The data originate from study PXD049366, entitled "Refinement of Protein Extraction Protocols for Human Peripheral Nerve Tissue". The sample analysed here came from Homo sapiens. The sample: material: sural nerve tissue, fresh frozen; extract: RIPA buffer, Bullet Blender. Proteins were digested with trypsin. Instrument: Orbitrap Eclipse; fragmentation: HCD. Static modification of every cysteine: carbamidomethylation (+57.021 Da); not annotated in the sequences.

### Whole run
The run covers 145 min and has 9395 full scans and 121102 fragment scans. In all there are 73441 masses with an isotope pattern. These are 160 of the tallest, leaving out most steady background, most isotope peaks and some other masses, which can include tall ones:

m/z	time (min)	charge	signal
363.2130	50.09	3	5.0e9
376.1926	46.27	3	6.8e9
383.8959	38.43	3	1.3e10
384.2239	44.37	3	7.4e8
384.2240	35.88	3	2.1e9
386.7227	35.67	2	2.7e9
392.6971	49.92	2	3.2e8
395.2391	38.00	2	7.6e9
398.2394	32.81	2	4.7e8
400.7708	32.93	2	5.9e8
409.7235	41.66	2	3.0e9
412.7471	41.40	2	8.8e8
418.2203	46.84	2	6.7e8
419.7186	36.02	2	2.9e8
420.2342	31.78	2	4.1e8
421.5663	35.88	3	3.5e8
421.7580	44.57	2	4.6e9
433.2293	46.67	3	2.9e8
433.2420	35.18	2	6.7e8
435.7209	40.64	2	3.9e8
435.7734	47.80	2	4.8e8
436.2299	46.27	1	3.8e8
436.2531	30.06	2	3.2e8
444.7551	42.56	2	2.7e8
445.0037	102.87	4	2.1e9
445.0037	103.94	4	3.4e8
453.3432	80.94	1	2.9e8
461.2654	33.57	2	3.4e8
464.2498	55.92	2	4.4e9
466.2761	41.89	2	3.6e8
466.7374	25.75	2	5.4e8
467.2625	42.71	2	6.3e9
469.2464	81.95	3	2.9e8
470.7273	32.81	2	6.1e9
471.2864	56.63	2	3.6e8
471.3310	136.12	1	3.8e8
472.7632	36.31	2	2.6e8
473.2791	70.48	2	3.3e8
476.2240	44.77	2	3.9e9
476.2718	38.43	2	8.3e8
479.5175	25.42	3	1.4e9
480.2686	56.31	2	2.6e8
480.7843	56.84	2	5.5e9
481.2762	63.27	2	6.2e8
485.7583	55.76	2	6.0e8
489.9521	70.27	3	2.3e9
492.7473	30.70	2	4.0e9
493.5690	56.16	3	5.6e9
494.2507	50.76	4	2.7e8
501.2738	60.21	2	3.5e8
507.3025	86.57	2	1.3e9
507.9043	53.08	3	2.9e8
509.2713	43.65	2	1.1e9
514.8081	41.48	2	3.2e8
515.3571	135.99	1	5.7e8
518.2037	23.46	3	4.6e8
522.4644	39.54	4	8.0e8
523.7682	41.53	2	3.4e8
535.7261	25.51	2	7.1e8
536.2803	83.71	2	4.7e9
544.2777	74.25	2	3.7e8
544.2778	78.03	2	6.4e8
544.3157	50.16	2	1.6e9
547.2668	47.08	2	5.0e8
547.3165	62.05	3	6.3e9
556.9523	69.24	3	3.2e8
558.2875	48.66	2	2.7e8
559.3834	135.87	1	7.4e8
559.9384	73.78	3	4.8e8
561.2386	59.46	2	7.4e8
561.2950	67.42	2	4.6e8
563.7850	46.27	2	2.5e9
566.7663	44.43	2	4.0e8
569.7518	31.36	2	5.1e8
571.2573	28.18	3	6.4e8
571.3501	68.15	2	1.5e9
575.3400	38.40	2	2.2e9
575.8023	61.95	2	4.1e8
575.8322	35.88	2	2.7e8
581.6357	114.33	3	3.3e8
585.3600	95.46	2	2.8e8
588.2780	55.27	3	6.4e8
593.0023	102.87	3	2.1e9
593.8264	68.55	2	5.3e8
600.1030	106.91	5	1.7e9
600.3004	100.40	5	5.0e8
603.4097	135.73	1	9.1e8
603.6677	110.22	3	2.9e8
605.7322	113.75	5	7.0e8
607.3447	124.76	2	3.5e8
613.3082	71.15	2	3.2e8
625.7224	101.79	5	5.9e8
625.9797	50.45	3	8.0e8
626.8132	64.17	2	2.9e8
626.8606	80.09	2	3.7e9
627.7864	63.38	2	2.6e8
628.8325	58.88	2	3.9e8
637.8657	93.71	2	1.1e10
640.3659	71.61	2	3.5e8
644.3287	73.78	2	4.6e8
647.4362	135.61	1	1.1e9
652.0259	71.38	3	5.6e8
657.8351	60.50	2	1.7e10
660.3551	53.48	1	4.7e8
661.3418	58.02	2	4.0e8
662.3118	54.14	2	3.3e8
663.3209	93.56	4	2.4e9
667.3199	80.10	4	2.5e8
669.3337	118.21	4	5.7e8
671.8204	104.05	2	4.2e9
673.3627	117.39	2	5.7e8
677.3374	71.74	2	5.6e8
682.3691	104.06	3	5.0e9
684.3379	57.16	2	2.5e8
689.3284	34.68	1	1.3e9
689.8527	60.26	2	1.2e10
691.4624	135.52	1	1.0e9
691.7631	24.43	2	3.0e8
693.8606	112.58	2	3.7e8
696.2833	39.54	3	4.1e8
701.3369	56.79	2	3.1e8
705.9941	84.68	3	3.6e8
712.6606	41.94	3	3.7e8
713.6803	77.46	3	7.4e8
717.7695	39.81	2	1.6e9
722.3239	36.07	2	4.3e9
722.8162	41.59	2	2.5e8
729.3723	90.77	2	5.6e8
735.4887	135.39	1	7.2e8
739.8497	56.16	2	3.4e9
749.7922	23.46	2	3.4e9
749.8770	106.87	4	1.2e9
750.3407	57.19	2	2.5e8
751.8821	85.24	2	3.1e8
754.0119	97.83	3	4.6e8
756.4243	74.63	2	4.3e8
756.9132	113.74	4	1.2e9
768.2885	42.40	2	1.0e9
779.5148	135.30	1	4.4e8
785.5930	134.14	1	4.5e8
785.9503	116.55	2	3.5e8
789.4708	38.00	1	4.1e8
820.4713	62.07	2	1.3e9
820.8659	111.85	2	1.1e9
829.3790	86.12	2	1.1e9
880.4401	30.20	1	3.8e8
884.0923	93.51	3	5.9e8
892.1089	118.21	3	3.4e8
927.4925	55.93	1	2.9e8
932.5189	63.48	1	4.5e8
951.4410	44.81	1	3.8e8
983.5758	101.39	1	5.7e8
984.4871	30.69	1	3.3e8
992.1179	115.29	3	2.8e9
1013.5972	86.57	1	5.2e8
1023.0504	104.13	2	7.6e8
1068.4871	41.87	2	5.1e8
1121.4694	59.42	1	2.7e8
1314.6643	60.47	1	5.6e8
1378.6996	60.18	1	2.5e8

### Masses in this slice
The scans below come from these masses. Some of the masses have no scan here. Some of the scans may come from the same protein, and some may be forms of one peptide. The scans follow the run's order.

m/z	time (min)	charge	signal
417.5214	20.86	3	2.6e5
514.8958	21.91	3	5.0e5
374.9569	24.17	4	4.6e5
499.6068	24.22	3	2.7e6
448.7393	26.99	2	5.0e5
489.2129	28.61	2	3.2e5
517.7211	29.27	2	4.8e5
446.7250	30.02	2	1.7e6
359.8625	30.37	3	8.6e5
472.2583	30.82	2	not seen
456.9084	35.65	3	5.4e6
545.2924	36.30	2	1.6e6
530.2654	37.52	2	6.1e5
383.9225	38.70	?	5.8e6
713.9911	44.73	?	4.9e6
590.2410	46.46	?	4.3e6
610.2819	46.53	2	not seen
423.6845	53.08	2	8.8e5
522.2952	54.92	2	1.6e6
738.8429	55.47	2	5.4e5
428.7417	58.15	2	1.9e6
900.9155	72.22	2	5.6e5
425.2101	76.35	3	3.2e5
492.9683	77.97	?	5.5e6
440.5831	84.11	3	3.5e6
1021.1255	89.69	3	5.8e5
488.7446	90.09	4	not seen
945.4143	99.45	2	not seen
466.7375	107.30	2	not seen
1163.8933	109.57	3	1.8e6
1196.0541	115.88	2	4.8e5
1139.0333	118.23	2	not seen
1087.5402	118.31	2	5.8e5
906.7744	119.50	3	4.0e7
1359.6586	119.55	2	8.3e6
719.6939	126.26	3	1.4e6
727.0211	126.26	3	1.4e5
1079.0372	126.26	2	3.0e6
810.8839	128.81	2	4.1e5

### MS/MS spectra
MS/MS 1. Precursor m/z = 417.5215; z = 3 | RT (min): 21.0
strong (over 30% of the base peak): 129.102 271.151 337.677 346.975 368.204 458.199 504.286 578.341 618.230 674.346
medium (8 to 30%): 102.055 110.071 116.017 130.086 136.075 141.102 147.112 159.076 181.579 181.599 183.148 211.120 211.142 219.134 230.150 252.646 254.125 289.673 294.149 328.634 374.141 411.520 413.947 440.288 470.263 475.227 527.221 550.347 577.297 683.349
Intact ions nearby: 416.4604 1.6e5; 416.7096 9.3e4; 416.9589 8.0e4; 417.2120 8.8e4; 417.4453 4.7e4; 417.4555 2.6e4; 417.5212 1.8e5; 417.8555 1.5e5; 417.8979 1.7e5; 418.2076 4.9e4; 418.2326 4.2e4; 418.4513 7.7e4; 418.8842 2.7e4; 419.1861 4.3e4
Fragment assignments: {"imm. E": 102.06, "y1-H2O": 129.10, "y1-NH3": 130.09, "y1": 147.11, "b2-NH3": 211.12, "y2-CH4SO": 230.15, "y4²⁺": 252.65, "y2": 294.15, "b6²⁺": 374.14, "parent-H2O³⁺": 411.52, "y4-CH4SO": 440.29, "b4": 458.20, "y4": 504.29, "b5": 618.23}
Potential peptides:
- ARDDCEPLM(ox)K | 99%
Protein: Secreted frizzled-related protein 4 (SFRP4, Q6FHJ7)

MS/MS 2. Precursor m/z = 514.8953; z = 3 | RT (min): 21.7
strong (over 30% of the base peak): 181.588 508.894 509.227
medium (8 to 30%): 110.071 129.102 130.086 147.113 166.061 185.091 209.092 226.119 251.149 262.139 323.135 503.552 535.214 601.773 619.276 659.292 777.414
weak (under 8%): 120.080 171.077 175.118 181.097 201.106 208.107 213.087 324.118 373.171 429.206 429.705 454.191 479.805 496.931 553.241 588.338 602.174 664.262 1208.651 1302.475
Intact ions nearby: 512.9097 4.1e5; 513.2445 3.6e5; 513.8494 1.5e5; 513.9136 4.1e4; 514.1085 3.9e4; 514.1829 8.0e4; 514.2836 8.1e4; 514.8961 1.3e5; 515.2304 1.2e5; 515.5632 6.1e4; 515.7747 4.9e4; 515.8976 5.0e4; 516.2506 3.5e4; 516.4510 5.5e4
Fragment assignments: {"y1-H2O": 129.10, "y1-NH3": 130.09, "y1": 147.11, "int(PD-CO)": 185.09, "b2-H2O": 208.11, "b2-NH3": 209.09, "int(PD)": 213.09, "b2": 226.12, "y2": 262.14, "b3-H2O": 323.14, "b3-NH3": 324.12, "y3-H2O": 373.17, "b8-NH3²⁺": 454.19, "parent-H2O³⁺": 508.89, "parent-NH3³⁺": 509.23, "b5-H2O": 535.21, "y9²⁺": 553.24, "y10²⁺": 601.77, "y5": 619.28, "y11²⁺": 659.29, "b6-H2O": 664.26}
Potential peptides:
- QPDPDENKPMEDK | 99%
Protein: Calpastatin (CAST, P20810)

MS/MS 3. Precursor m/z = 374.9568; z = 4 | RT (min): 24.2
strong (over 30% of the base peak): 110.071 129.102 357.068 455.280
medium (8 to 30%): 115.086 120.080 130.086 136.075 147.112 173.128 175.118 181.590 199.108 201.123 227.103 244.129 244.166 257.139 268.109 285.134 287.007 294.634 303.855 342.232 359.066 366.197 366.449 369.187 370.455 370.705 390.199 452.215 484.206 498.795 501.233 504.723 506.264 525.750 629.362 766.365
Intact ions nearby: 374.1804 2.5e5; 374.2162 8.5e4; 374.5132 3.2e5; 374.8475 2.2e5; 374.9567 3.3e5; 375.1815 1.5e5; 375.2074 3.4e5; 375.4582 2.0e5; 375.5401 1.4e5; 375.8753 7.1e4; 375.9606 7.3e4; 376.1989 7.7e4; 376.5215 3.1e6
Fragment assignments: {"y1-H2O": 129.10, "y1-NH3": 130.09, "y1": 147.11, "b2-NH3": 227.10, "b2": 244.13, "b5²⁺": 294.63, "y8³⁺": 303.86, "y6²⁺": 342.23, "parent-H2O⁴⁺": 370.46, "parent-NH3⁴⁺": 370.71, "y8²⁺": 455.28, "b4-NH3": 484.21, "y9²⁺": 498.80, "b4": 501.23}
Potential peptides:
- KDEQSPELRPAVK | 90%
Protein: Isoform L-MPZ of Myelin protein P0 (MPZ, P25189-2)

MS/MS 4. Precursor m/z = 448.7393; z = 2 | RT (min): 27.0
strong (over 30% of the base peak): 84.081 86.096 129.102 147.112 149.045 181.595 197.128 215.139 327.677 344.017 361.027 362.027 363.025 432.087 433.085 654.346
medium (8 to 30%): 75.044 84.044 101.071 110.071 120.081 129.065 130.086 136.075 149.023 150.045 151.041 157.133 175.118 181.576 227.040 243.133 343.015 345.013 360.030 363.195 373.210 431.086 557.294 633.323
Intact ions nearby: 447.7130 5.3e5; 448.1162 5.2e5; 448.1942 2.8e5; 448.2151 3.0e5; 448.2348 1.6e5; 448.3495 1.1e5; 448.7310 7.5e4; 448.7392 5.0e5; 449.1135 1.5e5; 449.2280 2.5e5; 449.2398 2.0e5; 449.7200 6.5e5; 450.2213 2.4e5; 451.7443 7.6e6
Fragment assignments: {"imm. E-H2O": 84.04, "imm. K-NH3": 84.08, "imm. L/I": 86.10, "y1-H2O": 129.10, "y1-NH3": 130.09, "y1": 147.11, "a2": 215.14, "b2": 243.13, "y6²⁺": 327.68, "y3": 373.21, "y5": 557.29, "y6": 654.35}
Potential peptides:
- ELPPSPEK | 98%
Protein: Microtubule-associated protein 4 (MAP4, P27816)

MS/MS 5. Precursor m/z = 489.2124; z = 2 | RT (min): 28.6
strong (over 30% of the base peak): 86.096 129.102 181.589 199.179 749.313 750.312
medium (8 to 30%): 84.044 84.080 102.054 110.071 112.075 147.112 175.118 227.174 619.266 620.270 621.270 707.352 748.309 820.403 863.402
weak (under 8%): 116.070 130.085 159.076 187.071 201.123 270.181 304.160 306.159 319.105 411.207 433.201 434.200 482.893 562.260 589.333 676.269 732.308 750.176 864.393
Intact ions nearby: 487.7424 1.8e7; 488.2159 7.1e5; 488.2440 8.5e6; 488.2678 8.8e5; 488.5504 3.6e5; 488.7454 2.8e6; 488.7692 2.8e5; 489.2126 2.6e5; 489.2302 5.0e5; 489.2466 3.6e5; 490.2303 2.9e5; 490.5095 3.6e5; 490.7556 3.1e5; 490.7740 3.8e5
Fragment assignments: {"imm. E-H2O": 84.04, "imm. E": 102.05, "y1": 175.12, "y2": 304.16, "y3": 433.20, "y5": 619.27, "y6": 748.31}
Potential peptides:
- TQEEGEER | 90%
Protein: Diablo IAP-binding mitochondrial protein (DIABLO, Q9NR28)

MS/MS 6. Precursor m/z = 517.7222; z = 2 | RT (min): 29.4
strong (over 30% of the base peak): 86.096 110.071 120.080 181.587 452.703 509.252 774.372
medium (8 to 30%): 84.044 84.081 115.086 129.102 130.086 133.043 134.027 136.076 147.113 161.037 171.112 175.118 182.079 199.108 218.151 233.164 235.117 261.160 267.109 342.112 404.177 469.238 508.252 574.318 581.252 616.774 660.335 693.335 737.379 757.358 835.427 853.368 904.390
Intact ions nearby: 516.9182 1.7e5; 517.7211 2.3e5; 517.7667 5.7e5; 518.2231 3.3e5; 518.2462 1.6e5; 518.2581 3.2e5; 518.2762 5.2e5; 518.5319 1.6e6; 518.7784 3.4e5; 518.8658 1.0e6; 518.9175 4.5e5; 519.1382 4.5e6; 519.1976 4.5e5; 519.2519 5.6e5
Fragment assignments: {"imm. E-H2O": 84.04, "imm. L/I": 86.10, "imm. H": 110.07, "imm. C(cam)": 133.04, "imm. Y": 136.08, "y1": 182.08, "b2": 267.11, "y2": 342.11, "b4": 508.25, "b6": 693.34, "b7": 853.37}
Potential peptides:
- HELQANCY | 60%
Protein: Cofilin-1 (CFL1, P23528), if the peptide is right

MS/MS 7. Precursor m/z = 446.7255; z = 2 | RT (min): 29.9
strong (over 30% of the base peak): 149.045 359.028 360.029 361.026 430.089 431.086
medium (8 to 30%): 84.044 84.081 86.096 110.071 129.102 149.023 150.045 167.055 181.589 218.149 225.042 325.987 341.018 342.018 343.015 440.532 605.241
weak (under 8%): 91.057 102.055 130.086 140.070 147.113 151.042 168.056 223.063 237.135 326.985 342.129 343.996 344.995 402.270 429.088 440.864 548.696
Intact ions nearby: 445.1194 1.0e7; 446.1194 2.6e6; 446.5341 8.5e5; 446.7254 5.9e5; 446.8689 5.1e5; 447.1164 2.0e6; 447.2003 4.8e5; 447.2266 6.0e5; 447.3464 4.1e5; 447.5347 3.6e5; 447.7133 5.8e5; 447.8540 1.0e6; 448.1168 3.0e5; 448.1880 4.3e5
Fragment assignments: {"imm. E-H2O": 84.04, "imm. K-NH3": 84.08, "imm. L/I": 86.10, "a1": 102.06, "y1-H2O": 129.10, "y1-NH3": 130.09, "y1": 147.11, "y2": 218.15, "b3-H2O": 342.13, "y4": 402.27}
Potential peptides:
- ETEMALAK | 90%
Protein: Microtubule-associated protein 4 (MAP4, P27816)

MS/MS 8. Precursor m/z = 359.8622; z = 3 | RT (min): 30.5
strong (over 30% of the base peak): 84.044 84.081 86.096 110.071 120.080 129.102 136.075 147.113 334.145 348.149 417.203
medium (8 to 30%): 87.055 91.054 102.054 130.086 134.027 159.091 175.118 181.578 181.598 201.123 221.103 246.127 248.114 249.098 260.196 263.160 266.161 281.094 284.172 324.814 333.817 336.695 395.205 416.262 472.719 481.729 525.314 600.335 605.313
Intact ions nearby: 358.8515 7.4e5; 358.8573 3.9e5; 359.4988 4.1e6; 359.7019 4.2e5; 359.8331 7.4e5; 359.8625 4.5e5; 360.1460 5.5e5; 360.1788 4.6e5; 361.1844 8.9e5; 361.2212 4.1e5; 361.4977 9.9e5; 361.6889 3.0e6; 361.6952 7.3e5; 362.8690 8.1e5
Fragment assignments: {"imm. E-H2O": 84.04, "imm. K-NH3": 84.08, "imm. L/I": 86.10, "imm. E": 102.05, "imm. H": 110.07, "imm. F": 120.08, "y1-H2O": 129.10, "y1-NH3": 130.09, "imm. Y": 136.08, "y1": 147.11, "y4²⁺": 263.16, "y2-H2O": 266.16, "y2": 284.17, "y3-NH3": 395.21, "y4": 525.31}
Potential peptides:
- YFLELQHK | 90%
Protein: Microtubule-associated serine/threonine-protein kinase 4 (MAST4, O15021)

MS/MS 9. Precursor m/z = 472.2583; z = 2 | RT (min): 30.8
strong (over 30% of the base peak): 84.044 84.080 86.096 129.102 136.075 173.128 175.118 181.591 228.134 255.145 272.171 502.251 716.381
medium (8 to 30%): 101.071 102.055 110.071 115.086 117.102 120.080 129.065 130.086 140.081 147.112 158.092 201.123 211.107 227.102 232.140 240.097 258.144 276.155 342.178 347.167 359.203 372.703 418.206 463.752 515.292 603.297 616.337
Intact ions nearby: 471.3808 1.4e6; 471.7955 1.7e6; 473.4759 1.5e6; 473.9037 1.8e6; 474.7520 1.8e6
Fragment assignments: {"imm. E-H2O": 84.04, "imm. K-NH3": 84.08, "imm. L/I": 86.10, "imm. E": 102.06, "y1-H2O": 129.10, "y1-NH3": 130.09, "y1": 147.11, "b2-NH3": 211.11, "b2": 228.13, "y4": 502.25, "y5": 603.30, "y6": 716.38}
Potential peptides:
- NILTEEPK | 95%
Protein: Serum paraoxonase/arylesterase 1 (PON1, P27169)

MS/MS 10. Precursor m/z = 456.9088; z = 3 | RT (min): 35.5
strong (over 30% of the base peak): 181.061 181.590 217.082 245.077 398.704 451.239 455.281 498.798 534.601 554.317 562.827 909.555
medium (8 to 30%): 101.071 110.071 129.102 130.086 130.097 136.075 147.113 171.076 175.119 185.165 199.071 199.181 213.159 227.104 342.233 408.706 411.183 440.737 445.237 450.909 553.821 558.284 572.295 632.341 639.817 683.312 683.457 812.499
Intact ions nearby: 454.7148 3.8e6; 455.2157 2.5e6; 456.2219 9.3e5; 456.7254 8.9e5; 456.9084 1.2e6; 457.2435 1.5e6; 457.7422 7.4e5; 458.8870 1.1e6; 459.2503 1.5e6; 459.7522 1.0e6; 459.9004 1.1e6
Relative to scan 3, this peptide measures about 128.09 Da lighter. Shared peaks include scan 3's y1, y6²⁺, y8²⁺ and y9²⁺.
Fragment assignments: {"imm. Q": 101.07, "y1-H2O": 129.10, "y1-NH3": 130.09, "y1": 147.11, "a2": 217.08, "int(PE)": 227.10, "b2": 245.08, "y6²⁺": 342.23, "parent-H2O³⁺": 450.91, "parent-NH3³⁺": 451.24, "y8²⁺": 455.28, "y9²⁺": 498.80, "y10-H2O²⁺": 553.82, "y10-NH3²⁺": 554.32, "y10²⁺": 562.83, "y6": 683.46, "y7": 812.50, "y8": 909.56}
Potential peptides:
- DEQSPELRPAVK | 99%
Protein: Isoform L-MPZ of Myelin protein P0 (MPZ, P25189-2)

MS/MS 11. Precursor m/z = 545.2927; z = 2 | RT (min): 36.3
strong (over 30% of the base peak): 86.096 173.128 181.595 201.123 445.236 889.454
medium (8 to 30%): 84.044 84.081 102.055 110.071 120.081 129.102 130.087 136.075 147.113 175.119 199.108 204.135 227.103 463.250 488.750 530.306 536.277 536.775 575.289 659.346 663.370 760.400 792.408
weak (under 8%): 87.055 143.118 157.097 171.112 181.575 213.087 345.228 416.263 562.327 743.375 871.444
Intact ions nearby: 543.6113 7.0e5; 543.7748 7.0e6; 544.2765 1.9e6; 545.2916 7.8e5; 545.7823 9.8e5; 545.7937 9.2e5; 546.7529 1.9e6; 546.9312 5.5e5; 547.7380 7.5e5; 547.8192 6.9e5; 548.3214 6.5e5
Fragment assignments: {"imm. E-H2O": 84.04, "imm. K-NH3": 84.08, "imm. L/I": 86.10, "imm. E": 102.06, "y1-H2O": 129.10, "y1-NH3": 130.09, "y1": 147.11, "a2": 173.13, "int(PE-CO)": 199.11, "b2": 201.12, "y2": 204.14, "int(PE)": 227.10, "y9²⁺": 445.24, "y5": 463.25, "y10²⁺": 488.75, "parent-NH3²⁺": 536.78, "y6": 562.33, "y7": 663.37, "y8": 792.41, "y9-H2O": 871.44, "y9": 889.45}
Potential peptides:
- ISPETVTGTGK | 99%
Protein: Microtubule-associated protein 4 (MAP4, P27816)

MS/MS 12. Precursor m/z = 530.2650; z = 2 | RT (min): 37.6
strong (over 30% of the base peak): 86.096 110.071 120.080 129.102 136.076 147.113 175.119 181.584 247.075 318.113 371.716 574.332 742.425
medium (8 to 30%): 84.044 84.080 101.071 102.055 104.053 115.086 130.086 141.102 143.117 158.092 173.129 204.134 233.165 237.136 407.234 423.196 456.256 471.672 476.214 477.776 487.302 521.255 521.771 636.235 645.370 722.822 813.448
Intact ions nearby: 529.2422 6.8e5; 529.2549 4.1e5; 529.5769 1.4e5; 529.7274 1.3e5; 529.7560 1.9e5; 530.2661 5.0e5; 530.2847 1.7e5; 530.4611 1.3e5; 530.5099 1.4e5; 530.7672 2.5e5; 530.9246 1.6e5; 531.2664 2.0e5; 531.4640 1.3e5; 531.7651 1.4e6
Fragment assignments: {"imm. M": 104.05, "y1-NH3": 158.09, "y1": 175.12, "b2": 247.08, "b3": 318.11, "y8²⁺": 371.72, "y9²⁺": 407.23, "y5": 487.30, "y6": 574.33, "y7": 645.37, "y8": 742.43}
Potential peptides:
- MDAPASAAAVR | 99%
Protein: Aflatoxin B1 aldehyde reductase member 2 (AKR7A2, O43488)

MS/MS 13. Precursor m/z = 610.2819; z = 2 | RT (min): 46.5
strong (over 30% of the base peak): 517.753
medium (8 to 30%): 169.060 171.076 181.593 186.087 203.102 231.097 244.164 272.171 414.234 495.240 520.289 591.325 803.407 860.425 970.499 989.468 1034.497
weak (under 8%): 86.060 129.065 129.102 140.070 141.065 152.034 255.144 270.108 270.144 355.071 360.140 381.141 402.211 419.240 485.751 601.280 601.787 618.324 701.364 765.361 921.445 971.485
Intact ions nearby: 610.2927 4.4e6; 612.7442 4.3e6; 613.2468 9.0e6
Fragment assignments: {"a2": 203.10, "b2": 231.10, "y2-NH3": 255.14, "int(GPD)": 270.11, "y2": 272.17, "b3": 360.14, "y3": 419.24, "y9²⁺": 495.24, "y4": 520.29, "y5": 591.33, "parent-H2O²⁺": 601.28, "parent-H2O²⁺ isotope": 601.79, "y7": 803.41, "y8": 860.43, "y9": 989.47}
Potential peptides:
- TEEGPDATFPR | 99%
Protein: Isoform 2C2A of Collagen alpha-2(VI) chain (COL6A2, P12110-2)

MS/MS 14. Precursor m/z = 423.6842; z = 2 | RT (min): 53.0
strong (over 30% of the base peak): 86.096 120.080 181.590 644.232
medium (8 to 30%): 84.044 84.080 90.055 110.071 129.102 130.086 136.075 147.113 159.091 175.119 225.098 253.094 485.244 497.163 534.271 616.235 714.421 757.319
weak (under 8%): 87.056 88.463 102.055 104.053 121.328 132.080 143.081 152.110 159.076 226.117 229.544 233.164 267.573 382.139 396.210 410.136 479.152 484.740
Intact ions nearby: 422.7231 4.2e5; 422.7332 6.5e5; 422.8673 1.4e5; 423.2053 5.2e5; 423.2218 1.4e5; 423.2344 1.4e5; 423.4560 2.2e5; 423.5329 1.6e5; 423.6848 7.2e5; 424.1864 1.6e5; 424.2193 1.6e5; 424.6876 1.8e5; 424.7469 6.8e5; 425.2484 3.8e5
Fragment assignments: {"imm. E-H2O": 84.04, "imm. L/I": 86.10, "y1": 90.06, "imm. E": 102.06, "imm. H": 110.07, "imm. F": 120.08, "a2": 225.10, "b2": 253.09, "b3": 382.14, "b4-H2O": 479.15, "b4": 497.16, "a5": 616.24, "b5": 644.23, "b6": 757.32}
Potential peptides:
- DHEDFLA | 95%
Protein: Spectrin alpha chain, erythrocytic 1 (SPTA1, P02549)

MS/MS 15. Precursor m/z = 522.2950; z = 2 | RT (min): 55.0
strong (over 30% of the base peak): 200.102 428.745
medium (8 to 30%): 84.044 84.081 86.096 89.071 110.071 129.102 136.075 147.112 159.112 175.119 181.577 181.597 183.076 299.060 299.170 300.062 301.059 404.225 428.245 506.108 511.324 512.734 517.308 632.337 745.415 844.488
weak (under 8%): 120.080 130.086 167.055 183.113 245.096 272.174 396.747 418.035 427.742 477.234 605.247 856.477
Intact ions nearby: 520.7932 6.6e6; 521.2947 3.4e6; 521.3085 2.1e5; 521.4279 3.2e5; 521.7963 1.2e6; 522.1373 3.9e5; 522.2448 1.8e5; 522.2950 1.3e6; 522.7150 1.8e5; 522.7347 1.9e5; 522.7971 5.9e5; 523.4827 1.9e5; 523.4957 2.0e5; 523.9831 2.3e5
Fragment assignments: {"imm. Q-NH3": 84.04, "imm. L/I": 86.10, "y1": 175.12, "b2-NH3": 183.08, "b2": 200.10, "b3": 299.17, "y4": 404.23, "y5": 517.31, "y6": 632.34, "y7": 745.42, "y8": 844.49}
Potential peptides:
- AQVIDIATGR | 99%
Protein: Cadherin-19 (CDH19, Q9H159)

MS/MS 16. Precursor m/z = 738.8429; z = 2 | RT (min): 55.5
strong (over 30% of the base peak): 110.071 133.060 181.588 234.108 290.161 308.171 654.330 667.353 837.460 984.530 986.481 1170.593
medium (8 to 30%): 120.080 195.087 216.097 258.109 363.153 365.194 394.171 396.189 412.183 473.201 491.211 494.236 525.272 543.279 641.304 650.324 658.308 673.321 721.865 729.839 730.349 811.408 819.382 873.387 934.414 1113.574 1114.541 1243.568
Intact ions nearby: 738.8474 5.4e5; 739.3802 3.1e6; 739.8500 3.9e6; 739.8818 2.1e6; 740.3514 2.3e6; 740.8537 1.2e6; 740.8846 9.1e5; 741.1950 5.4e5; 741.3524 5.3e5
Fragment assignments: {"y1": 133.06, "y2-H2O": 216.10, "y2": 234.11, "y3": 363.15, "b4-H2O": 412.18, "y4-H2O": 473.20, "y4": 491.21, "b5-H2O": 525.27, "b5": 543.28, "b6": 658.31, "parent-H2O²⁺": 729.84, "y7": 819.38, "b8": 873.39, "y8": 934.41, "b9": 986.48, "b10": 1114.54, "b11": 1243.57}
Potential peptides:
- EAQTLDSQIQETN | 99%
Protein: a variant or close relative of Microtubule-associated protein 4 (MAP4, P27816)

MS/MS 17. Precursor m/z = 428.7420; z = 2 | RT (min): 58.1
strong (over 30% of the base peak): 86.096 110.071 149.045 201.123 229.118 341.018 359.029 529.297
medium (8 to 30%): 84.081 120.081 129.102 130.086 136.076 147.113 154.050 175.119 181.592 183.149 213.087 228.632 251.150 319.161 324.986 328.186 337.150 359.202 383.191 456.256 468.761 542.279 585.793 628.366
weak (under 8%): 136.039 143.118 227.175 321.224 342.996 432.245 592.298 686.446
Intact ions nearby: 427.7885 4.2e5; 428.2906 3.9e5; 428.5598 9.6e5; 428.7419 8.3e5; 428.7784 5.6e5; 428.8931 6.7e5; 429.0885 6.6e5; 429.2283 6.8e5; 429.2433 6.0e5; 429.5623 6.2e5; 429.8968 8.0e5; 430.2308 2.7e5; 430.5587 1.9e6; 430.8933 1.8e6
Fragment assignments: {"imm. K-NH3": 84.08, "imm. L/I": 86.10, "y1-H2O": 129.10, "y1-NH3": 130.09, "y1": 147.11, "a2": 201.12, "b2": 229.12, "y3": 319.16, "b3": 328.19, "int(PLGD)": 383.19, "y4": 432.25, "y5": 529.30, "y6": 628.37}
Potential peptides:
- DLVPLGDK | 99%
Protein: Spectrin alpha chain, erythrocytic 1 (SPTA1, P02549)

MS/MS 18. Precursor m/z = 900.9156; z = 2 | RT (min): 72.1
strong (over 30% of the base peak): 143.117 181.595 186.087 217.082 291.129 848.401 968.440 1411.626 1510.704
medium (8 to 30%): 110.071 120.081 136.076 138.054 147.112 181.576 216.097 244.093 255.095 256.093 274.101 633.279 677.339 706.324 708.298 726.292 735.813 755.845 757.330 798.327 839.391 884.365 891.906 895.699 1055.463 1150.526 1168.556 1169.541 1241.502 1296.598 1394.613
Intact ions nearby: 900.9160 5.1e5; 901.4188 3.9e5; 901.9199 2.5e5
Fragment assignments: {"imm. H": 110.07, "a2": 143.12, "int(GQ)": 186.09, "y2-H2O": 216.10, "y2-NH3": 217.08, "int(QD)": 244.09, "y3-NH3": 274.10, "y3": 291.13, "y6": 633.28, "b13²⁺": 706.32, "b7-H2O": 708.30, "b7": 726.29, "b14²⁺": 755.85, "b8": 839.39, "b16²⁺": 848.40, "parent-H2O²⁺": 891.91, "b9": 968.44, "b10": 1055.46, "b11-H2O": 1150.53, "b11": 1168.56, "b12": 1296.60, "b13-NH3": 1394.61, "b13": 1411.63, "b14": 1510.70}
Potential peptides:
- GISEDSHLESLQDVGQS | 99%
Protein: Microtubule-associated protein 4 (MAP4, P27816)

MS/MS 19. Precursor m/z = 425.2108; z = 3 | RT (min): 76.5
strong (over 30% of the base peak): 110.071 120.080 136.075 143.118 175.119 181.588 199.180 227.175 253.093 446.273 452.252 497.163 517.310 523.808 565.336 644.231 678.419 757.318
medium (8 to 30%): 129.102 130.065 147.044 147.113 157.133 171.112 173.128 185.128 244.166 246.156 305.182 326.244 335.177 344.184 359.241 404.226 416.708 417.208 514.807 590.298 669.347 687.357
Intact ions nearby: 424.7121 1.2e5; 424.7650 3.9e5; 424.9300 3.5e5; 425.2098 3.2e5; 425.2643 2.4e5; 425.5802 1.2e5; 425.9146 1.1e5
Against scan 14, the neutral mass is about 427.26 Da heavier. Shared peaks include that scan's b2, b4, b5 and b6. Moved by the same mass: scan 14's y1 to 517.31 (y5 here).
Fragment assignments: {"imm. H": 110.07, "imm. F": 120.08, "y1": 175.12, "y2": 246.16, "b2": 253.09, "y3": 359.24, "y4": 446.27, "b4": 497.16, "y5": 517.31, "b5": 644.23, "b6": 757.32}
Potential peptides:
- DHEDFLASLAR | 99%
Protein: Spectrin alpha chain, erythrocytic 1 (SPTA1, P02549)
Likely interfering peptide: GILLFGTK/2 at m/z 424.77, with y1 147.11, b2 171.11, y3 305.18, y4 452.25, y5 565.34, y6 678.42

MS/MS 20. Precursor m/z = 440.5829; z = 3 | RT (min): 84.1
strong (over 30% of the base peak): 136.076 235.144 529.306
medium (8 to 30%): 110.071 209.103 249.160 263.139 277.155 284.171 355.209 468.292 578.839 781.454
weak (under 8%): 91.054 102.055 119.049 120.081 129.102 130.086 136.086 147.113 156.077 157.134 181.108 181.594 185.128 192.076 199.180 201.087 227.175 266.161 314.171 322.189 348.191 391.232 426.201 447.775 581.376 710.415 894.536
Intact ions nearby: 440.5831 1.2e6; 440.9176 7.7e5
Fragment assignments: {"imm. E": 102.06, "imm. H": 110.07, "y1-H2O": 129.10, "y1-NH3": 130.09, "imm. Y": 136.08, "y1": 147.11, "int(IA-CO)": 157.13, "int(AH-CO)": 181.11, "int(IA)": 185.13, "int(LL-CO)": 199.18, "int(AE)": 201.09, "int(AH)": 209.10, "int(LL)": 227.18, "a2": 235.14, "int(YI-CO)": 249.16, "b2": 263.14, "y2-H2O": 266.16, "int(YI)": 277.16, "y2": 284.17, "int(IAE)": 314.17, "int(LAH)": 322.19, "int(YIA)": 348.19, "y3": 355.21, "y7²⁺": 391.23, "b3": 426.20, "y8²⁺": 447.78, "y4": 468.29, "y9²⁺": 529.31, "y10²⁺": 578.84, "y5": 581.38, "y6": 710.42, "y7": 781.45, "y8": 894.54}
Potential peptides:
- YVYIAELLAHK | 99%
Protein: Serum paraoxonase/arylesterase 1 (PON1, P27169)

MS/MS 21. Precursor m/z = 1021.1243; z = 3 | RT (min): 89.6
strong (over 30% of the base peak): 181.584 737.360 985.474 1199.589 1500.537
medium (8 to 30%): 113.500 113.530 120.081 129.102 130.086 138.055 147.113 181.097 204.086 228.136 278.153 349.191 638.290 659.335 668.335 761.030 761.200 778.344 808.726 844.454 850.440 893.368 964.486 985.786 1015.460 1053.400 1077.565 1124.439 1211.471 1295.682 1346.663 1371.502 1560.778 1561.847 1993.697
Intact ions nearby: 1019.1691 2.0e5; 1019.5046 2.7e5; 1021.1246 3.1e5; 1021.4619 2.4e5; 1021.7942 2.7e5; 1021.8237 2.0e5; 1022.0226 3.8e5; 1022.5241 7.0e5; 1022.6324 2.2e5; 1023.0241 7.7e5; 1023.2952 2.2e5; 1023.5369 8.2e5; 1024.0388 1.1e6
Fragment assignments: {"y1-H2O": 129.10, "y1-NH3": 130.09, "y1": 147.11, "int(QV)": 228.14, "y2": 278.15, "y3": 349.19, "b6": 638.29, "b13-H2O²⁺": 659.34, "b13²⁺": 668.34, "b7": 737.36, "y7": 778.34, "b8": 850.44, "y8": 893.37, "b9": 964.49, "parent-NH3³⁺": 1015.46, "y9": 1053.40, "b10": 1077.57, "y10": 1124.44, "y11": 1211.47, "y12": 1371.50, "y13": 1500.54, "b15": 1561.85}
Potential peptides:
- SEQVHGVINLGNSLIECSACDGNEEAMK | 99%
Protein: Spectrin alpha chain, erythrocytic 1 (SPTA1, P02549)

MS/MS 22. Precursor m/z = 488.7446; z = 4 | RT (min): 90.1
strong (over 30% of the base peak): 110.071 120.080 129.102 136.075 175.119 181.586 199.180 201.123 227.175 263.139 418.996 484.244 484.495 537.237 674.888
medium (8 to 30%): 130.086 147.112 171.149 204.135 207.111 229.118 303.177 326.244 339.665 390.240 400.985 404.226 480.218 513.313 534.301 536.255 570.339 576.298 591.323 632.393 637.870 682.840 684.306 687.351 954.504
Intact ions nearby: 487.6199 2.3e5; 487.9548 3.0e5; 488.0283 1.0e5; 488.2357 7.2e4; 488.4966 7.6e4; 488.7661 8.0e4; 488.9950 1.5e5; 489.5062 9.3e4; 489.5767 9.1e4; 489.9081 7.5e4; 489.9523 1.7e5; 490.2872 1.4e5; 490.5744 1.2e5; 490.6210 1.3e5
Fragment assignments: {"imm. H": 110.07, "imm. F": 120.08, "y1-H2O": 129.10, "y1-NH3": 130.09, "y1": 147.11, "y4": 480.22, "parent-H2O⁴⁺": 484.24, "parent-NH3⁴⁺": 484.50, "b9²⁺": 534.30, "y5": 537.24, "b10²⁺": 591.32, "y6": 684.31, "b8": 954.50}
Potential peptides:
- KHEAFLLDLNSFGDSMK | 90%
Protein: Spectrin alpha chain, erythrocytic 1 (SPTA1, P02549)

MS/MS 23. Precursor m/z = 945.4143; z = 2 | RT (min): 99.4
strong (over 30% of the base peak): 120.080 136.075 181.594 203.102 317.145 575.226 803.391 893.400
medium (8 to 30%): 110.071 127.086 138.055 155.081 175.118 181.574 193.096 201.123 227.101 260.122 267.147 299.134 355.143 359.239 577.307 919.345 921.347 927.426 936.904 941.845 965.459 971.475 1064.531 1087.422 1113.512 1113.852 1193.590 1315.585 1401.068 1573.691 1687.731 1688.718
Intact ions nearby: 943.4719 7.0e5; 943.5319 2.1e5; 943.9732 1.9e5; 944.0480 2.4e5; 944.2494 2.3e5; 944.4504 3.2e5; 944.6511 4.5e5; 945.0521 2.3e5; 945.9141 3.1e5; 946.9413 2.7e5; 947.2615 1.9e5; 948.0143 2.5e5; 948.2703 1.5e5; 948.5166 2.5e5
Fragment assignments: {"imm. F": 120.08, "int(GP-CO)": 127.09, "imm. Y": 136.08, "int(GP)": 155.08, "a2": 193.10, "y2": 203.10, "int(PE)": 227.10, "y3": 260.12, "y4-H2O": 299.13, "y4": 317.15, "int(PPC)": 355.14, "b5": 575.23, "y6": 577.31, "y8": 803.39, "b8": 919.35, "parent-NH3²⁺": 936.90, "y10": 971.48, "b10": 1087.42, "y11-H2O": 1113.51, "y13": 1315.59, "b14": 1573.69, "b16": 1687.73}
Potential peptides:
- YGPPCPSCPAPEFLGGPS | 90%
Protein: Immunoglobulin heavy constant gamma 4 (IGHG4, P01861)

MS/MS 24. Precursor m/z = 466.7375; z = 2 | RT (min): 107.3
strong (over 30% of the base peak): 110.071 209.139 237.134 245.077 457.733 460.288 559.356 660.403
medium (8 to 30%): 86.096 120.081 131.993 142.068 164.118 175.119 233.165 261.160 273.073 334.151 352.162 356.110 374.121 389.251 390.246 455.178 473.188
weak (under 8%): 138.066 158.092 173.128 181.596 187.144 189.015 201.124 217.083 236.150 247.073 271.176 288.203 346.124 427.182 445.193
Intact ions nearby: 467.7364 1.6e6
Fragment assignments: {"imm. L/I": 86.10, "y1-NH3": 158.09, "y1": 175.12, "a2": 217.08, "b2": 245.08, "y2-NH3": 271.18, "y2": 288.20, "a3": 346.12, "b3-H2O": 356.11, "b3": 374.12, "parent-H2O²⁺": 457.73, "y5": 559.36}
Potential peptides:
- DEELASLR | 40%
Protein: Protein FAM180A (FAM180A, Q6UWF9), if the peptide is right

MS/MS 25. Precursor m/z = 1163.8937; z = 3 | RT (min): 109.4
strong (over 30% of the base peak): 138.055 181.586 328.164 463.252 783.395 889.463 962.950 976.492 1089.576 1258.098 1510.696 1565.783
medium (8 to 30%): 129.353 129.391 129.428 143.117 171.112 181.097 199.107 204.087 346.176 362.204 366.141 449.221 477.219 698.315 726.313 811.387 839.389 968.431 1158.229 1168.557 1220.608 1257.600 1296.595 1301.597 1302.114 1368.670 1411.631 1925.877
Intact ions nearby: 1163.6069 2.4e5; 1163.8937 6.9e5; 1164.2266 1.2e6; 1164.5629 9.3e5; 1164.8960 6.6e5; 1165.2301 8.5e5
Compared with scan 18, this peptide measures about 1688.84 Da heavier. Shared peaks include that scan's b8, b9, b11, b12, b13 and b14.
Fragment assignments: {"a2": 143.12, "b2": 171.11, "int(PT-H2O)": 181.10, "int(PT)": 199.11, "int(PTF-H2O)": 328.16, "int(PTF)": 346.18, "y4": 362.20, "y5": 463.25, "int(PTFM)": 477.22, "a7": 698.32, "b7": 726.31, "y15²⁺": 783.40, "b8": 839.39, "y9": 889.46, "b19²⁺": 962.95, "b9": 968.43, "y10": 976.49, "y11": 1089.58, "parent-NH3³⁺": 1158.23, "b11": 1168.56, "y12": 1220.61, "b24²⁺": 1257.60, "b24²⁺ isotope": 1258.10, "b12": 1296.60, "b13": 1411.63, "b14": 1510.70, "y15": 1565.78}
Potential peptides:
- GISEDSHLESLQDVGQSAAPTFMISPETVTGTGK | 90%
Protein: Microtubule-associated protein 4 (MAP4, P27816)

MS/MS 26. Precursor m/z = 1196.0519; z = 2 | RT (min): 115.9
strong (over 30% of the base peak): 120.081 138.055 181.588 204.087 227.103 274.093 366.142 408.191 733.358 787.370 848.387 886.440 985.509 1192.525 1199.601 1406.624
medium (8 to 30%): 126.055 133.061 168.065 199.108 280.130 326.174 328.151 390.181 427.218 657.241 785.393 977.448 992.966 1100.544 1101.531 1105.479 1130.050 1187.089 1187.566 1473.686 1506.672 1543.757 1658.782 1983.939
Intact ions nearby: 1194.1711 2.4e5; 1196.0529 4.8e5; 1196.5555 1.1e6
Fragment assignments: {"imm. F": 120.08, "y1": 133.06, "b2": 199.11, "int(PE)": 227.10, "y2": 280.13, "int(PEV)": 326.17, "b3": 328.15, "y3-H2O": 390.18, "y3": 408.19, "b4": 427.22, "y6": 733.36, "b7": 787.37, "y7": 848.39, "b8": 886.44, "b9": 985.51, "b10": 1100.54, "y9": 1105.48, "parent-NH3²⁺": 1187.57, "y10": 1192.53, "b11": 1199.60, "y12": 1406.62, "b14": 1543.76, "b15": 1658.78, "b18": 1983.94}
Potential peptides:
- TPEVTCVVVDVSQEDPEVQFN | 99%
Protein: Immunoglobulin heavy constant gamma 4 (IGHG4, P01861)

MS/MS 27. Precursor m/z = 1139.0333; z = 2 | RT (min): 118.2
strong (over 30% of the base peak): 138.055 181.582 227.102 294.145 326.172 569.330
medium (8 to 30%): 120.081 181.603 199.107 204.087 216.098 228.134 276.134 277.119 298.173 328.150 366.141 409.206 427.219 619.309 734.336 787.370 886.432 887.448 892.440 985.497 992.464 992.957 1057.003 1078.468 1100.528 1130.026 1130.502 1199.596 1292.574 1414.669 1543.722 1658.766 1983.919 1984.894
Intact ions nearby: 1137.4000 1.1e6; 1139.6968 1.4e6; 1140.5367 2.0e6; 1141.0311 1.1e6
Compared with scan 26, the neutral mass is about 114.04 Da lighter. Shared peaks include scan 26's b4, b7, b8, b9, b10, b11, b15 and b18. Moved by the same mass: that scan's y3 to 294.15 (y2 here), y6 to 619.31 (y5 here), y7 to 734.34 (y6 here), y10 to 1078.47 (y9 here), y12 to 1292.57 (y11 here).
Fragment assignments: {"imm. F": 120.08, "b2": 199.11, "int(SQ)": 216.10, "int(PE)": 227.10, "int(VQ)": 228.13, "y2-H2O": 276.13, "y2-NH3": 277.12, "y2": 294.15, "int(PEV)": 326.17, "b3": 328.15, "b4-H2O": 409.21, "b4": 427.22, "y5": 619.31, "y6": 734.34, "b7": 787.37, "b8": 886.43, "b9": 985.50, "y9": 1078.47, "b10": 1100.53, "parent-H2O²⁺": 1130.03, "parent-NH3²⁺": 1130.50, "b11": 1199.60, "y11": 1292.57, "b13": 1414.67, "b14": 1543.72, "b15": 1658.77, "b18": 1983.92}
Potential peptides:
- TPEVTCVVVDVSQEDPEVQF | 99%
Protein: Immunoglobulin heavy constant gamma 4 (IGHG4, P01861)

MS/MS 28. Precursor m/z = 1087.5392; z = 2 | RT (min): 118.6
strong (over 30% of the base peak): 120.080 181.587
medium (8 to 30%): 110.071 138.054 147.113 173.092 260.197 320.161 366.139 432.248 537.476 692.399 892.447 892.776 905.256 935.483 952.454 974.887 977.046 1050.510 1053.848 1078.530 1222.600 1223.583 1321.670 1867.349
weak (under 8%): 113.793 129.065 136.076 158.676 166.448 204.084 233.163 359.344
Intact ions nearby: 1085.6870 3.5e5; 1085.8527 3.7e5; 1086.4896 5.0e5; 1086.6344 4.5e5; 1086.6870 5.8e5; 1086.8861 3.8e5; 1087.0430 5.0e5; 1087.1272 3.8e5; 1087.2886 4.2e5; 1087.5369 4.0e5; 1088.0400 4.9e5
Fragment assignments: {"imm. F": 120.08, "y1": 147.11, "b2": 173.09, "y2": 260.20, "b3": 320.16, "y4": 432.25, "y6": 692.40, "y9": 935.48, "y10": 1050.51, "parent-H2O²⁺": 1078.53, "y12": 1222.60, "y13": 1321.67}
Potential peptides:
- TAFISDFAVTADGN(deam)AFIGDIK | 95%
Protein: Inter-alpha-trypsin inhibitor heavy chain H1 (ITIH1, P19827)

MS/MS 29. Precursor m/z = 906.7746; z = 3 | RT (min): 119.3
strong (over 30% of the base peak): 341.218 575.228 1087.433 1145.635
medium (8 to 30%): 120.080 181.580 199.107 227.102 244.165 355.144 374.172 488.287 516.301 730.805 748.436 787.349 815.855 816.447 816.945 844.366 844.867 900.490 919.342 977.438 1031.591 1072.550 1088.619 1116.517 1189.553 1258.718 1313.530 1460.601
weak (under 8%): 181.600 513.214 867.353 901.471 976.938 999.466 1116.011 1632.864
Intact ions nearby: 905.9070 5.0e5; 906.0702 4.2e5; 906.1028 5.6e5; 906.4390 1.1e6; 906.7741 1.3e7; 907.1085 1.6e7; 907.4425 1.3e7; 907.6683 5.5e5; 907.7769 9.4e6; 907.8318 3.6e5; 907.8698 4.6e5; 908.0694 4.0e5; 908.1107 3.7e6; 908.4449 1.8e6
Against scan 23, the neutral mass is about 828.49 Da heavier. Shared peaks include scan 23's b5, b8 and b10. Moved by the same mass: that scan's y2 to 1031.59 (y9 here), y3 to 1088.62 (y10 here), y4 to 1145.64 (y11 here).
Fragment assignments: {"imm. F": 120.08, "int(PE-CO)": 199.11, "int(PE)": 227.10, "y2": 244.17, "y3": 341.22, "int(PPC)": 355.14, "int(PEF)": 374.17, "y4": 488.29, "int(PSCPA)": 513.21, "y9²⁺": 516.30, "b5": 575.23, "y6": 748.44, "y15²⁺": 816.45, "y15²⁺ isotope": 816.95, "y17²⁺": 900.49, "b8": 919.34, "y9": 1031.59, "y20²⁺": 1072.55, "b10": 1087.43, "y10": 1088.62, "y11": 1145.64, "y12": 1258.72, "b12": 1313.53, "b13": 1460.60}
Potential peptides:
- YGPPCPSCPAPEFLGGPSVFLFPPK | 99%
Protein: Immunoglobulin heavy constant gamma 4 (IGHG4, P01861)

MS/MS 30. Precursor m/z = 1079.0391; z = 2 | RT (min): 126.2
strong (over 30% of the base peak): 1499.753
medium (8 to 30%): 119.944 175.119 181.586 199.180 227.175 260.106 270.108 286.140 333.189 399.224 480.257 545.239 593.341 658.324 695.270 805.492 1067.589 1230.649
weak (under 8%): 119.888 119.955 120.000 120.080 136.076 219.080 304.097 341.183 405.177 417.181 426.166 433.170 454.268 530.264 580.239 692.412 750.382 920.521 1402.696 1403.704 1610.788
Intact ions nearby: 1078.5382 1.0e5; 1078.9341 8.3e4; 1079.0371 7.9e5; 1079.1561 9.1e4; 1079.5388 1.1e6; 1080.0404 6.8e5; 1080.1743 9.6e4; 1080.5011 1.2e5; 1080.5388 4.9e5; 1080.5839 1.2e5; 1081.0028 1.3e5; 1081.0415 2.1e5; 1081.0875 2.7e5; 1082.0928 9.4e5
Fragment assignments: {"imm. F": 120.08, "imm. Y": 136.08, "y1": 175.12, "a2": 199.18, "b2": 227.18, "int(MQ)": 260.11, "int(PGD)": 270.11, "int(LGD)": 286.14, "int(GDM)": 304.10, "y3": 333.19, "b4": 399.22, "int(LGDM)": 417.18, "int(DYF)": 426.17, "int(PGDY)": 433.17, "y4": 480.26, "b5": 530.26, "int(PGDYF)": 580.24, "y5": 593.34, "b6": 658.32, "y6": 692.41, "int(PGDYFD)": 695.27, "y13²⁺": 750.38, "y7": 805.49, "y8": 920.52, "y9": 1067.59, "y10": 1230.65, "y12": 1402.70, "y12 isotope": 1403.70, "y13": 1499.75, "y14-NH3": 1610.79}
Potential peptides:
- ILGDMQPGDYFDLVLFGTR | 99%
Protein: Inter-alpha-trypsin inhibitor heavy chain H1 (ITIH1, P19827)

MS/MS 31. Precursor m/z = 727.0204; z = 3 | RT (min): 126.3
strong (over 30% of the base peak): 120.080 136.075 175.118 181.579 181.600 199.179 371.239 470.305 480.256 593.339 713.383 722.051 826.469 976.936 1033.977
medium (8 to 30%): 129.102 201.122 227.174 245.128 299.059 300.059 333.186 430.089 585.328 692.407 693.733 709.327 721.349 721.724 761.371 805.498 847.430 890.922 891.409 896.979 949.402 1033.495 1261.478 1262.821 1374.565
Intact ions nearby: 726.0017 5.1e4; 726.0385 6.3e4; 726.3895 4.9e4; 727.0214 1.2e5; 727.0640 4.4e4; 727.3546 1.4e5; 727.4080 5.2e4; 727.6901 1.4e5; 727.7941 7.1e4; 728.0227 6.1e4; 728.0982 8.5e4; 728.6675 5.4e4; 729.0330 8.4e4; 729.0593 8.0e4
Relative to scan 30, the neutral mass is about 21.98 Da heavier. The peaks in common include that scan's b2, y1, y3, y4, y5, y6 and y7. Shifted by that mass, divided by the ion's charge: scan 30's y13²⁺ to 761.37.
Fragment assignments: {"imm. F": 120.08, "imm. Y": 136.08, "y1": 175.12, "a2": 199.18, "b2": 227.17, "y3": 333.19, "y4": 480.26, "y5": 593.34, "y6": 692.41, "parent-NH3³⁺": 721.35, "y13²⁺": 761.37, "y7": 805.50, "y15²⁺": 890.92, "b9": 949.40, "y17²⁺": 976.94, "y18²⁺": 1033.50, "b12": 1374.57}
Potential peptides:
- ILGDMQPGDYFDLVLFGTR, carrying a sodium ion in place of a proton (+21.982 Da) at an undetermined site | 90%
Protein: Inter-alpha-trypsin inhibitor heavy chain H1 (ITIH1, P19827)

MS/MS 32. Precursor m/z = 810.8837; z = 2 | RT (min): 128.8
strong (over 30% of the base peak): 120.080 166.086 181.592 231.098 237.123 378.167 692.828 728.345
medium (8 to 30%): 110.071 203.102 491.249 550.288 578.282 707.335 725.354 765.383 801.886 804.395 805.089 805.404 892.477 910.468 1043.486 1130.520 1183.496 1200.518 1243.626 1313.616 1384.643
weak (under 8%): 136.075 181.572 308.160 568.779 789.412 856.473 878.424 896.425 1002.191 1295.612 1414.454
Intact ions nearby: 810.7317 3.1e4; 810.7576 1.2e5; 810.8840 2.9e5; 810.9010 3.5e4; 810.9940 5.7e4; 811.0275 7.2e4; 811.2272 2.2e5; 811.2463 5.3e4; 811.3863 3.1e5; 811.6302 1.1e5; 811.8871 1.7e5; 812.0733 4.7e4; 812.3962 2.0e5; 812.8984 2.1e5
Fragment assignments: {"imm. F": 120.08, "y1": 166.09, "a2": 203.10, "b2": 231.10, "y2": 237.12, "y3": 308.16, "b3": 378.17, "b4": 491.25, "y5": 550.29, "b5": 578.28, "b6-H2O": 707.34, "b6": 725.35, "y7": 765.38, "parent-H2O²⁺": 801.89, "y8": 896.43, "y9": 1043.49, "y10": 1130.52, "b10-NH3": 1183.50, "b10": 1200.52, "b11-H2O": 1295.61, "b11": 1313.62, "b12": 1384.64}
Potential peptides:
- TEFLSFMNTELAAF | 99%
Protein: Protein S100-A11 (S100A11, P31949)

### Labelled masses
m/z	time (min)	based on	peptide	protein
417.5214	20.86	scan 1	ARDDCEPLM(ox)K	SFRP4
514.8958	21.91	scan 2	QPDPDENKPMEDK	CAST
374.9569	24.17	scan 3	KDEQSPELRPAVK	MPZ
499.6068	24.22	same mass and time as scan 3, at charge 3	KDEQSPELRPAVK	MPZ
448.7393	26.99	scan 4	ELPPSPEK	MAP4
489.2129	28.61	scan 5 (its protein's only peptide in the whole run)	TQEEGEER	DIABLO (rests on one peptide)
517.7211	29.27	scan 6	HELQANCY (uncertain)	CFL1, if the peptide is right
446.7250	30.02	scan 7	ETEMALAK	MAP4
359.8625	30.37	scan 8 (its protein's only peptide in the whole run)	YFLELQHK	MAST4 (rests on one peptide)
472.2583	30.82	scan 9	NILTEEPK	PON1
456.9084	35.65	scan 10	DEQSPELRPAVK	MPZ
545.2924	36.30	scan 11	ISPETVTGTGK	MAP4
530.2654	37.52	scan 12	MDAPASAAAVR	AKR7A2
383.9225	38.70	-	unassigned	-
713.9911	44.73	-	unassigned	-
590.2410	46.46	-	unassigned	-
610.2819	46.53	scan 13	TEEGPDATFPR	COL6A2
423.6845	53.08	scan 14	DHEDFLA	SPTA1
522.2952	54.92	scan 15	AQVIDIATGR	CDH19
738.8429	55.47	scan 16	EAQTLDSQIQETN	a variant or close relative of MAP4
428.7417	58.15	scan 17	DLVPLGDK	SPTA1
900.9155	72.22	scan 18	GISEDSHLESLQDVGQS	MAP4
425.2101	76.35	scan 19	DHEDFLASLAR	SPTA1
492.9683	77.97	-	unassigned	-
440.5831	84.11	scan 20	YVYIAELLAHK	PON1
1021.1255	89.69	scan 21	SEQVHGVINLGNSLIECSACDGNEEAMK	SPTA1
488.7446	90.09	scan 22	KHEAFLLDLNSFGDSMK	SPTA1
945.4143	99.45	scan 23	YGPPCPSCPAPEFLGGPS	IGHG4
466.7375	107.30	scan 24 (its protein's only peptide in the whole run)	DEELASLR (only a guess)	FAM180A, if the peptide is right (rests on one peptide)
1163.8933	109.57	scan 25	GISEDSHLESLQDVGQSAAPTFMISPETVTGTGK	MAP4
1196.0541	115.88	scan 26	TPEVTCVVVDVSQEDPEVQFN	IGHG4
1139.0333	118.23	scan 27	TPEVTCVVVDVSQEDPEVQF	IGHG4
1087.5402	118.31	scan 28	TAFISDFAVTADGN(deam)AFIGDIK	ITIH1
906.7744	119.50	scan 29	YGPPCPSCPAPEFLGGPSVFLFPPK	IGHG4
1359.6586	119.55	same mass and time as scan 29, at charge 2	YGPPCPSCPAPEFLGGPSVFLFPPK	IGHG4
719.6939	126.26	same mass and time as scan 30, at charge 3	ILGDMQPGDYFDLVLFGTR	ITIH1
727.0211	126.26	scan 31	ILGDMQPGDYFDLVLFGTR with a sodium ion in place of a proton (+21.982 Da) (unlocalised)	ITIH1
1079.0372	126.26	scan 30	ILGDMQPGDYFDLVLFGTR	ITIH1
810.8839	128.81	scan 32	TEFLSFMNTELAAF	S100A11

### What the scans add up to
- Scans 3 and 10: 2 peptides of Isoform L-MPZ of Myelin protein P0 (MPZ, P25189-2). These scans cover residues 278-290 of its 311 residues.
- Scans 4, 7, 11, 16, 18 and 25: 6 peptides of Microtubule-associated protein 4 (MAP4, P27816) or of its close relatives.
- Scans 9 and 20: 2 peptides of Serum paraoxonase/arylesterase 1 (PON1, P27169). These scans cover residues 234-244 and 309-316 of its 355 residues.
- Scans 14, 17, 19, 21 and 22: 5 peptides of Spectrin alpha chain, erythrocytic 1 (SPTA1, P02549). These scans cover residues 940-956, 1231-1238, 1552-1579 and 2084-2094 of its 2419 residues.
- Scans 23, 26, 27 and 29: 4 peptides of Immunoglobulin heavy constant gamma 4 (IGHG4, P01861). These scans cover residues 102-126 and 136-156 of its 396 residues.
- Scans 28, 30 and 31: 2 peptides of Inter-alpha-trypsin inhibitor heavy chain H1 (ITIH1, P19827). These scans cover residues 94-114 and 318-336 of its 911 residues.